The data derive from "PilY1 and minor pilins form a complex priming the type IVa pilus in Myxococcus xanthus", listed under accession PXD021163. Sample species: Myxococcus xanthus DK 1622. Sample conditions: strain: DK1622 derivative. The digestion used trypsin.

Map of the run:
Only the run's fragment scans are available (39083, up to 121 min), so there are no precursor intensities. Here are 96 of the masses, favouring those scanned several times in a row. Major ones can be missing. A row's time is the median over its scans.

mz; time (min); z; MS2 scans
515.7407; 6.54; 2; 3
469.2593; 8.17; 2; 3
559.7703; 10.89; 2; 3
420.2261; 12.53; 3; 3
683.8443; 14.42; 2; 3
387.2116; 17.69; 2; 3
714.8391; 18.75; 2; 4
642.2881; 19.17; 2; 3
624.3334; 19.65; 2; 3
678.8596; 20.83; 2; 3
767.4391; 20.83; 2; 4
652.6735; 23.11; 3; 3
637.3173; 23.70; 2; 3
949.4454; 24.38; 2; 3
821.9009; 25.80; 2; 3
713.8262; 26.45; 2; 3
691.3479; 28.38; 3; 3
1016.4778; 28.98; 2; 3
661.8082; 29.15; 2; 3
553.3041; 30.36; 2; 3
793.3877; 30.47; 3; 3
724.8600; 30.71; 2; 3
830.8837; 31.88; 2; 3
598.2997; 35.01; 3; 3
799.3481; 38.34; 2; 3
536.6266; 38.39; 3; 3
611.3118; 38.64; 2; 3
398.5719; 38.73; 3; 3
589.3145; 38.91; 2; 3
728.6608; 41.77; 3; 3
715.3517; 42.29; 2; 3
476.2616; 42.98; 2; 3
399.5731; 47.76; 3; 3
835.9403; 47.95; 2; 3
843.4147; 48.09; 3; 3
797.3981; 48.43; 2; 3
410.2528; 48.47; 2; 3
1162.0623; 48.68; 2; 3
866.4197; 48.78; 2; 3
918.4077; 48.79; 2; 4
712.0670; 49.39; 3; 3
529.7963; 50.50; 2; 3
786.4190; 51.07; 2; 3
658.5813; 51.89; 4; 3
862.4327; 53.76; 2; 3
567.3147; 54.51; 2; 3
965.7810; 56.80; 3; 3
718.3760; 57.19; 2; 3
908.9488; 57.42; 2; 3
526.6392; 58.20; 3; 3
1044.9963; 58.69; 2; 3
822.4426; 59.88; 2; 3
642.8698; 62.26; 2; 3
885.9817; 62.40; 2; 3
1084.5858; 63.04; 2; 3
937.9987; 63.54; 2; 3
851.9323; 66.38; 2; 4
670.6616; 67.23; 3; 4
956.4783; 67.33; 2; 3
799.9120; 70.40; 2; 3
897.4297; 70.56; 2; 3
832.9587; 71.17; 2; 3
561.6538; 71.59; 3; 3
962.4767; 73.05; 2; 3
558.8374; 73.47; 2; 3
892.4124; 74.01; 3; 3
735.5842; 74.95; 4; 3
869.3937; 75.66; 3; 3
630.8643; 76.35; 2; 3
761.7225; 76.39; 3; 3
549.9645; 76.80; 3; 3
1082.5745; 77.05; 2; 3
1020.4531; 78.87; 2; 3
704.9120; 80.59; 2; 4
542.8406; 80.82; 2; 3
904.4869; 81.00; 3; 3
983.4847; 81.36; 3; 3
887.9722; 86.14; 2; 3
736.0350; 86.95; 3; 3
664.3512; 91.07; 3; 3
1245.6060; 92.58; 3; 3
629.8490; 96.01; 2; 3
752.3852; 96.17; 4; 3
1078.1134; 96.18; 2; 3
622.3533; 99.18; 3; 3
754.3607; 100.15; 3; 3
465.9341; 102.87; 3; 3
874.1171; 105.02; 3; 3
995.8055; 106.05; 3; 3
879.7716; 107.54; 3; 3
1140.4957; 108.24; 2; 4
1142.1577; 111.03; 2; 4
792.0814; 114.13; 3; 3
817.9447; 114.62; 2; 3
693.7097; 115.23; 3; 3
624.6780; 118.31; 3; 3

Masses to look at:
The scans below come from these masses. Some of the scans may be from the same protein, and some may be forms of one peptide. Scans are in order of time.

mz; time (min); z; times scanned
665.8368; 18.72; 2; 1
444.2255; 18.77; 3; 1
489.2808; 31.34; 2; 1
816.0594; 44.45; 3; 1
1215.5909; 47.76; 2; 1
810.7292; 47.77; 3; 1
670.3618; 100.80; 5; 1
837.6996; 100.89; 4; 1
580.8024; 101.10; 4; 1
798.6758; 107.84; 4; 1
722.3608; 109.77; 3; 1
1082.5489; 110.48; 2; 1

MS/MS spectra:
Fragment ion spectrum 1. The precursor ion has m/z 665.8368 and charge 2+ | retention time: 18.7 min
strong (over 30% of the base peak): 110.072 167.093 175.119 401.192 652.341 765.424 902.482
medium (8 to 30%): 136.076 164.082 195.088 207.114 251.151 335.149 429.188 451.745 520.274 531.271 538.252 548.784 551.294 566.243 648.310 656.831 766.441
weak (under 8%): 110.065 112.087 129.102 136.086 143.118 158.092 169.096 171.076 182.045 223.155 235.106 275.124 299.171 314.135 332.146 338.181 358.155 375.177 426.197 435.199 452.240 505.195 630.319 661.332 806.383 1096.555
Match: AYGHHITVNYR
How sure: 99%
Next best: none found
Explained peaks:
y7: 902.482
y6: 765.424
immonium H: 110.072
y5: 652.341
a4: 401.192
y1: 175.119
GH-28 internal: 167.093
y7^2: 451.745
b4: 429.188
immonium Y: 136.076
b5: 566.243
a5: 538.252
prec-18^2: 656.831
y4: 551.294
GH internal: 195.088
y8^2: 520.274
a2: 207.114
y9^2: 548.784
HI internal: 251.151
y2: 338.181
y9: 1096.555
HI-28 internal: 223.155
y1-17: 158.092
immonium R-17: 112.087
y3-17: 435.199
HH internal: 275.124
y10^2: 630.319
GHH internal: 332.146
b2: 235.106

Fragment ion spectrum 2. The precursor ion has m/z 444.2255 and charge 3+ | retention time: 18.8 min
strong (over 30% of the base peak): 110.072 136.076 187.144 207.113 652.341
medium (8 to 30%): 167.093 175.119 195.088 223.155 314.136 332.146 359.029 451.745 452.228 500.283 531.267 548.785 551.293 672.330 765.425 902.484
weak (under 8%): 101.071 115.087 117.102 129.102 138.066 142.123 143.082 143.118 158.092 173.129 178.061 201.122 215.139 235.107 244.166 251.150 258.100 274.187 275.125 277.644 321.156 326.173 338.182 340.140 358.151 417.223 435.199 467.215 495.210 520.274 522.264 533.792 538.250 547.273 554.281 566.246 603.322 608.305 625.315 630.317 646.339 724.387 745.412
Same neutral mass as scan 1, at another charge and at about the same time. Recurring here: scan 1's y4, y5, y6, y7, y7^2, y8^2, y9^2 and y10^2.
Match: AYGHHITVNYR
How sure: 99%
Next best: none found
Explained peaks:
immonium Y: 136.076
a2: 207.113
immonium H: 110.072
y5: 652.341
IT-28 internal: 187.144
y6: 765.425
y7: 902.484
GH internal: 195.088
y7^2: 451.745
y1: 175.119
y3: 452.228
y4: 551.293
HI-28 internal: 223.155
GHH internal: 332.146
y9^2: 548.785
GH-28 internal: 167.093
YGH internal: 358.151
HI internal: 251.150
b5: 566.246
y10^2: 630.317
IT internal: 215.139
y8^2: 520.274
b2: 235.107
y2: 338.182
a5: 538.250
TV-28 internal: 173.129
HH internal: 275.125
YGHH internal: 495.210
y2-17: 321.156
y1-17: 158.092
TV internal: 201.122
y3-17: 435.199

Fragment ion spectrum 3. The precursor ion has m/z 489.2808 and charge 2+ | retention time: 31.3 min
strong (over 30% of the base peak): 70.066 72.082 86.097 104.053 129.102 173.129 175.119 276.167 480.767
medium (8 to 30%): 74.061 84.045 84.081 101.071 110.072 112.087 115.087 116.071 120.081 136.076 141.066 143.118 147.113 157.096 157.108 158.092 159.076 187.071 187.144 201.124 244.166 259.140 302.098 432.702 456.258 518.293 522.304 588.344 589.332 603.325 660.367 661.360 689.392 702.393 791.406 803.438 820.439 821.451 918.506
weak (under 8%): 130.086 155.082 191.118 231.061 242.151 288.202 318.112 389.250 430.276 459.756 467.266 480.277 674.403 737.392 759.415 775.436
Match: RGLEFVTR
How sure: 99%
Next best: none found
Explained peaks:
immonium L/I: 86.097
y1: 175.119
immonium V: 72.082
prec-17^2: 480.767
VT-28 internal: 173.129
y2: 276.167
immonium T: 74.061
immonium F: 120.081
immonium R-17: 112.087
y1-17: 158.092
y7: 821.451
y2-17: 259.140
b5: 603.325
VT internal: 201.124
y1-18: 157.108
b6: 702.393
b4: 456.258
y4: 522.304
b7: 803.438
immonium E-18: 84.045
prec-18^2: 480.277
a6: 674.403

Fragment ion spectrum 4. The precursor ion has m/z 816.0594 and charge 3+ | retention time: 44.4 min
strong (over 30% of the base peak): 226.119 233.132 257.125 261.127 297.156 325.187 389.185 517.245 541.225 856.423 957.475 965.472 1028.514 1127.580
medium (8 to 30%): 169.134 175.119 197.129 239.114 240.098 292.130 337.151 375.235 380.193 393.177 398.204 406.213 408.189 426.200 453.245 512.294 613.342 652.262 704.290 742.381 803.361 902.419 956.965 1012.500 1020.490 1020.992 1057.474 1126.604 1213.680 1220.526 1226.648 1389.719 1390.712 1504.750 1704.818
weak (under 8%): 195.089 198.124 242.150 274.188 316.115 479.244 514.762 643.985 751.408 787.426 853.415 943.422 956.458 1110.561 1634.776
Match: M(+15.99)LQQPQAEDYVVATNETHTVR
How sure: 99%
Next best: none found
Explained peaks:
y9: 1028.514
y10: 1127.580
a2: 233.132
b3: 389.185
y8: 957.475
y17^2: 965.472
b2: 261.127
QP internal: 226.119
PQAED internal: 541.225
b4: 517.245
y7: 856.423
PQA internal: 297.156
QQ internal: 257.125
b3-64: 325.187
y18-17^2: 1020.992
y1: 175.119
y11: 1226.648
PQAE internal: 426.200
y6: 742.381
y5: 613.342
y18-18^2: 1020.490
b9: 1057.474
y12+i: 1390.712
y3: 375.235
y12: 1389.719
PQAEDY internal: 704.290
TH internal: 239.114
y17-17^2: 956.965
y4: 512.294
y13: 1504.750
b4-64: 453.245
b2-64: 197.129
b10: 1220.526
y2: 274.188
y9^2: 514.762
y17-18^2: 956.458
LQ internal: 242.150
y8^2: 479.244
QP-28 internal: 198.124
y10-17: 1110.561
AED internal: 316.115

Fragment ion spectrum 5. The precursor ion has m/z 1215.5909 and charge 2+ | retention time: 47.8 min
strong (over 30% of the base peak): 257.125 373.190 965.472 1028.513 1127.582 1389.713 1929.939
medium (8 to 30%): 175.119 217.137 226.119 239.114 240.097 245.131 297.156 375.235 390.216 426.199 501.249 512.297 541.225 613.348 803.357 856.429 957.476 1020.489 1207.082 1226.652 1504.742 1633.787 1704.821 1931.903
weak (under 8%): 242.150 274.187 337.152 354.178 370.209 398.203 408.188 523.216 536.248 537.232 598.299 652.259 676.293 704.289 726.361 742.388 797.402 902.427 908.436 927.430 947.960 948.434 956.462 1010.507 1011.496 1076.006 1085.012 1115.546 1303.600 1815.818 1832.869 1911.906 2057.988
Compared with scan 4, this peptide measures about 15.99 Da lighter. Recurring here: that scan's y7, y8, y9, y10, y11, y12, y13 and y17^2. Moved by the same mass: that scan's b2 to 245.131, b3 to 373.190, b4 to 501.249.
Match: MLQQPQAEDYVVATNETHTVR
How sure: 99%
Next best: none found
Explained peaks:
y17: 1929.939
y9: 1028.513
y10: 1127.582
b3: 373.190
QQ internal: 257.125
y17^2: 965.472
y12: 1389.713
y8: 957.476
b4: 501.249
y13: 1504.742
y14: 1633.787
y15: 1704.821
y11: 1226.652
PQAED internal: 541.225
a2: 217.137
PQAE internal: 426.199
TH internal: 239.114
y7: 856.429
b2: 245.131
QP internal: 226.119
y18-18^2: 1020.489
y3: 375.235
y1: 175.119
PQA internal: 297.156
y5: 613.348
y4: 512.297
prec-17^2: 1207.082
y16: 1832.869
y2: 274.187
LQQ internal: 370.209
y17-18: 1911.906
y6: 742.388
y19-17^2: 1085.012
b6: 726.361
PQAEDY internal: 704.289
b7: 797.402
LQ internal: 242.150
y17-18^2: 956.462
QQP internal: 354.178
b11: 1303.600
y9-18: 1010.507
y18: 2057.988
b5: 598.299
b8-18: 908.436

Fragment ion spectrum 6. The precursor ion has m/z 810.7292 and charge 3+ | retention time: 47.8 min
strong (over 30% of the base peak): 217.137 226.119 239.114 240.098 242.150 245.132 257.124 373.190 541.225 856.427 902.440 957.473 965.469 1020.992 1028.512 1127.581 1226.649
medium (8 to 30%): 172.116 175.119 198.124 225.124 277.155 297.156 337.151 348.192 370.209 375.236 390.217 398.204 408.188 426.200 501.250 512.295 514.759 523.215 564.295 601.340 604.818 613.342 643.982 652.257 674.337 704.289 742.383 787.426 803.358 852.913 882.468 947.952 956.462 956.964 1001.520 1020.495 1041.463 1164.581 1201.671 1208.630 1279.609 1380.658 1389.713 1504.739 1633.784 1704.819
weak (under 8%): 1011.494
The same neutral mass as scan 5, in a different charge state and at about the same time. The peaks in common include scan 5's y9, y10, y11, y12, y13, y14, y15 and y17^2.
Match: MLQQPQAEDYVVATNETHTVR
How sure: 99%
Next best: none found
Explained peaks:
y9: 1028.512
y17^2: 965.469
a2: 217.137
y10: 1127.581
y8: 957.473
b3: 373.190
QQ internal: 257.124
QP internal: 226.119
b2: 245.132
PQAED internal: 541.225
LQ internal: 242.150
y18-17^2: 1020.992
y11: 1226.649
TH internal: 239.114
y7: 856.427
PQAE internal: 426.200
PQA internal: 297.156
y18-18^2: 1020.495
b4: 501.250
y12: 1389.713
y1: 175.119
y11-18: 1208.630
y15: 1704.819
y5: 613.342
y13: 1504.739
PQAEDY internal: 704.289
y17-17^2: 956.964
y3: 375.236
y4: 512.295
y11-18^2: 604.818
y6: 742.383
y14: 1633.784
LQQ internal: 370.209
b9: 1041.463
y15^2: 852.913
y9^2: 514.759
y17-18^2: 956.462
y10^2: 564.295
QP-28 internal: 198.124
y9-17: 1011.494

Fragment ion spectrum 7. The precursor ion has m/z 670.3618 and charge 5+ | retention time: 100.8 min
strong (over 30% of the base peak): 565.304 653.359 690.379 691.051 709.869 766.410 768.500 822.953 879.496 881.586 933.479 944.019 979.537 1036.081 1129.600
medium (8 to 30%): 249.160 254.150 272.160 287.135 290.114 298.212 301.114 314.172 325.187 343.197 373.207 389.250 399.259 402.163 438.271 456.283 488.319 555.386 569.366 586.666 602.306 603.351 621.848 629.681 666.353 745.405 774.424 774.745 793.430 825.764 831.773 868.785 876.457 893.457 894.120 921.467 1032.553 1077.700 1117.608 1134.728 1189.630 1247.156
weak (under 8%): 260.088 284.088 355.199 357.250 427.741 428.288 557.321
Match: ALITGITGQDGSYLAELLLSKGYEVHGMVRR
How sure: 99%
Next best: none found
Explained peaks:
y17^2: 979.537
y12^2: 709.869
y13^2: 766.410
y17^3: 653.359
y14^2: 822.953
y16^2: 944.019
y18^3: 691.051
y18^2: 1036.081
y15^2: 879.496
b5: 456.283
ITG internal: 272.160
y19^3: 745.405
y10^2: 602.306
y22^3: 831.773
ITG-18 internal: 254.150
y21^3: 793.430
y16^3: 629.681
TGQD internal: 402.163
y22^2: 1247.156
y19^2: 1117.608
LAE internal: 314.172
TGQ internal: 287.135
b3: 298.212
b5-18: 438.271
y15^3: 586.666
b6: 569.366
b4: 399.259
y11^2: 666.353
TGIT internal: 373.207
y20^3: 774.424
GQD internal: 301.114
y24^3: 893.457
y21^2: 1189.630
DGS internal: 260.088
y7^2: 427.741
a5: 428.288
Further peaks fit a co-eluting peptide: SKLLLGGVLPVGWSDVTLR/3 at m/z 670.73, with y3 389.250, y4 488.319, b5 555.386, y6 690.379, b8 768.500, y7 876.457, b9 881.586, y8 933.479, y9 1032.553, b11 1077.700, y10 1129.600, b12 1134.728

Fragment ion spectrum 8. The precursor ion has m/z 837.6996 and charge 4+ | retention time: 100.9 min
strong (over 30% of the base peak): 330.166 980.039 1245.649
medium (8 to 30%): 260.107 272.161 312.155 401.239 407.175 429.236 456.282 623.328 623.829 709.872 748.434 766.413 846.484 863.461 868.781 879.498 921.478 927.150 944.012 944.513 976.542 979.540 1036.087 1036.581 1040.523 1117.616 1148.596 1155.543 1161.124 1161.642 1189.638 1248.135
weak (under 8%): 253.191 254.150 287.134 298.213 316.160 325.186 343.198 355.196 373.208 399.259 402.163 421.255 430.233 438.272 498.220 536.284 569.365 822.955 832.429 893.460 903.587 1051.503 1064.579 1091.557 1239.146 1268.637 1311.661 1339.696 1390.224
Same neutral mass as scan 7, in a different charge state and at about the same time. Shared peaks include scan 7's y14^2, y15^2, y16^2, y17^2, y18^2, y19^2, y21^2 and y24^3.
Match: ALITGITGQDGSYLAELLLSKGYEVHGMVRR
How sure: 99%
Next best: none found
Explained peaks:
y17^2+i: 980.039
y18^2+i: 1036.581
y21^2: 1189.638
y17^2: 979.540
y19^2: 1117.616
y18^2: 1036.087
b5: 456.282
ITG internal: 272.161
y16^2+i: 944.513
y13^2: 766.413
y25^3: 927.150
y12^2: 709.872
y16^2: 944.012
y20^2: 1161.124
y15^2: 879.498
y24^2: 1339.696
ITG-18 internal: 254.150
b4: 399.259
y25^2: 1390.224
y14^2: 822.955
b3: 298.213
b5-18: 438.272
TGIT internal: 373.208
TGQD internal: 402.163
y24^3: 893.460
TGQ internal: 287.134
b6: 569.365
b21-17^2: 1064.579
b24-17^2: 1239.146
Further peaks fit a co-eluting peptide: LTDVPGDLDLVDVFR/2 at m/z 837.44, with b3 330.166, y3 421.255, b4 429.236, y4 536.284, y6 748.434, y7 863.461, y8 976.542, y10 1148.596, y11 1245.649

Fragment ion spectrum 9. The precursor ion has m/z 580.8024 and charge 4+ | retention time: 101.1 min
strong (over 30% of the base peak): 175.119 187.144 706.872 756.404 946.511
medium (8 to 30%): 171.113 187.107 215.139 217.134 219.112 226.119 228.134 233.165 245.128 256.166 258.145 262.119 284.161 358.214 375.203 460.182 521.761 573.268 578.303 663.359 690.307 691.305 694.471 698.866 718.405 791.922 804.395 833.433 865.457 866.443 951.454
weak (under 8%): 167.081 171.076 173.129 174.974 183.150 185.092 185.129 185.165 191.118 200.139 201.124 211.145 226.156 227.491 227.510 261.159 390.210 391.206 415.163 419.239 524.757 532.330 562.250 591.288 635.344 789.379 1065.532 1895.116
Match: ESFNLFAVSGILFNHESPRR
How sure: 90%
Next best: none found
Explained peaks:
y12^2: 706.872
y13^2: 756.404
y1: 175.119
y9^2: 578.303
b5-18: 573.268
y8^2: 521.761
y11^2: 663.359
y14^2: 791.922
AVS internal: 258.145
b4-18: 460.182
y15^2: 865.457
FNL internal: 375.203
y6^2: 391.206

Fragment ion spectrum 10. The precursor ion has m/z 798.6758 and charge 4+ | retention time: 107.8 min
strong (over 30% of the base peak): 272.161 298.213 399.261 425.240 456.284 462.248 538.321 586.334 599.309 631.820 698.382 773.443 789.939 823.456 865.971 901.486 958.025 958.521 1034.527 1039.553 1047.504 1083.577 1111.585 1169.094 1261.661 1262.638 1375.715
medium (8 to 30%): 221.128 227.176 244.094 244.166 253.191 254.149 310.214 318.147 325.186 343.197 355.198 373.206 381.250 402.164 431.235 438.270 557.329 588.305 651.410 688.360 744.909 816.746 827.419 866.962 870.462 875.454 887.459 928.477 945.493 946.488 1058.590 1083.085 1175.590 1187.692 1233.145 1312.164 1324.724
Against scan 8, the neutral mass is about 156.10 Da lighter. Shared peaks include scan 8's b3, b4 and b5. Moved by the same mass, divided by the ion's charge: that scan's y12^2 to 631.820 (y11^2 here), y13^2 to 688.360 (y12^2 here), y14^2 to 744.909 (y13^2 here), y16^2 to 865.971 (y15^2 here), y17^2 to 901.486 (y16^2 here).
Match: ALITGITGQDGSYLAELLLSKGYEVHGMVR
How sure: 99%
Next best: none found
Explained peaks:
y9: 1047.504
y16^2: 901.486
y11: 1262.638
y21^2: 1169.094
y20^2: 1111.585
ITG internal: 272.161
b5: 456.284
y17^2+i: 958.521
y23^2: 1261.661
y11^2: 631.820
y18^2: 1039.553
b3: 298.213
y4: 462.248
b4: 399.261
y17^2: 958.025
y5: 599.309
y15^2: 865.971
y12: 1375.715
y6: 698.382
y12^2: 688.360
y24^2: 1312.164
ITG-18 internal: 254.149
b5-18: 438.270
y7: 827.419
y10: 1175.590
QD internal: 244.094
y13^2: 744.909
LI internal: 227.176
y22^2: 1233.145
y10^2: 588.305
y19^2: 1083.085
TGIT internal: 373.206
b4-18: 381.250
TGQD internal: 402.164

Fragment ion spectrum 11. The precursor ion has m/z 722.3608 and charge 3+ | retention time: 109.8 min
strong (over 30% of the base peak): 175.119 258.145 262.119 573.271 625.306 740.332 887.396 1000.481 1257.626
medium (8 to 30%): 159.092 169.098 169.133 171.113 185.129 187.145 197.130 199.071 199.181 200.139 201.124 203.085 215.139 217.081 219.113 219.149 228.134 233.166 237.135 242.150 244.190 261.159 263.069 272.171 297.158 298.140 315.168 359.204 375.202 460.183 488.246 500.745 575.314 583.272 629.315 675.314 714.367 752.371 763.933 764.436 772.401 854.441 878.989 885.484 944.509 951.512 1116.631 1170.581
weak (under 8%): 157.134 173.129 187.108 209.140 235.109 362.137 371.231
Against scan 9, the neutral mass is about 155.12 Da lighter. Shared peaks include that scan's y1. Shifted by that mass, divided by the ion's charge: scan 9's y9^2 to 500.745 (y8^2 here), y12^2 to 629.315 (y11^2 here), y14^2 to 714.367 (y13^2 here).
Match: ESFNLFAVSGILFN(+0.98)HESPR
How sure: 99%
Next best: none found
Explained peaks:
y5: 625.306
y7: 887.396
y8: 1000.481
y6: 740.332
y11: 1257.626
y1: 175.119
b5-18: 573.271
FN internal: 262.119
AVS internal: 258.145
y3: 359.204
b4-18: 460.183
FA internal: 219.113
NL internal: 228.134
y10: 1170.581
b2-18: 199.071
y2: 272.171
y11^2: 629.315
y4: 488.246
NL-28 internal: 200.139
b2: 217.081
LF-28 internal: 233.166
AV internal: 171.113
AVSG internal: 315.168
y8^2: 500.745
LF internal: 261.159
FNL internal: 375.202
VS-18 internal: 169.098
y13^2: 714.367
VS internal: 187.108
SGIL internal: 371.231
SF internal: 235.109

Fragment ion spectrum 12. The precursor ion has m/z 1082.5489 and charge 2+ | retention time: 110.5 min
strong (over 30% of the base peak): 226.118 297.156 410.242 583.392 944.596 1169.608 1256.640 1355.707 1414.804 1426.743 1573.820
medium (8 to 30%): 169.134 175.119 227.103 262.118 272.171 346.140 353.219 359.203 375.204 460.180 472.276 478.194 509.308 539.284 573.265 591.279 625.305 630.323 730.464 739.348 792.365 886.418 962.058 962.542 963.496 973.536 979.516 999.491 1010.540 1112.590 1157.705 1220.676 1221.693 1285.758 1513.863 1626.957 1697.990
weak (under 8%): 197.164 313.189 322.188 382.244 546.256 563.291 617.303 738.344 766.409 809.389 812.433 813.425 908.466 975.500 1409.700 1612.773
Compared with scan 11, this peptide measures about 0.98 Da lighter. The peaks in common include scan 11's y1, y2, y3 and y5. Moved by the same mass: that scan's y6 to 739.348, y7 to 886.418, y8 to 999.491, y10 to 1169.608, y11 to 1256.640.
Match: ESFNLFAVSGILFNHESPR
How sure: 99%
Next best: none found
Explained peaks:
y11: 1256.640
y13: 1426.743
y14: 1573.820
y12: 1355.707
y10: 1169.608
y8: 999.491
b5-18: 573.265
y1: 175.119
b5: 591.279
y3: 359.203
y5: 625.305
y2: 272.171
y7: 886.418
FN internal: 262.118
y6: 739.348
b4: 478.194
b4-18: 460.180
FNL internal: 375.204
b3-18: 346.140
b7-17: 792.365
y9: 1112.590
b7: 809.389
y13-17: 1409.700
b6: 738.344

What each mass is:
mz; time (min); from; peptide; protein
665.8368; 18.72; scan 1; AYGHHITVNYR; gmd
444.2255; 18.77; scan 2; AYGHHITVNYR; gmd
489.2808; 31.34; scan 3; RGLEFVTR; gmd
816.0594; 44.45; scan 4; M(+15.99)LQQPQAEDYVVATNETHTVR; gmd
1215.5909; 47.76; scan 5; MLQQPQAEDYVVATNETHTVR; gmd
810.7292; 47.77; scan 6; MLQQPQAEDYVVATNETHTVR; gmd
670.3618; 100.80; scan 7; ALITGITGQDGSYLAELLLSKGYEVHGMVRR; gmd
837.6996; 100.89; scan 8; ALITGITGQDGSYLAELLLSKGYEVHGMVRR; gmd
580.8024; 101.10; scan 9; ESFNLFAVSGILFNHESPRR; gmd
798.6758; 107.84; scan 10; ALITGITGQDGSYLAELLLSKGYEVHGMVR; gmd
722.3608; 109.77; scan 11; ESFNLFAVSGILFN(+0.98)HESPR; gmd
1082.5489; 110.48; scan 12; ESFNLFAVSGILFNHESPR; gmd

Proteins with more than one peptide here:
- Scans 1, 2, 3, 4, 5, 6, 7, 8, 9, 10, 11 and 12: 7 peptides of GDP-mannose 4,6-dehydratase (gmd, Q1D1J6). These scans cover residues 6-36, 154-191 and 232-252 of its 324 residues.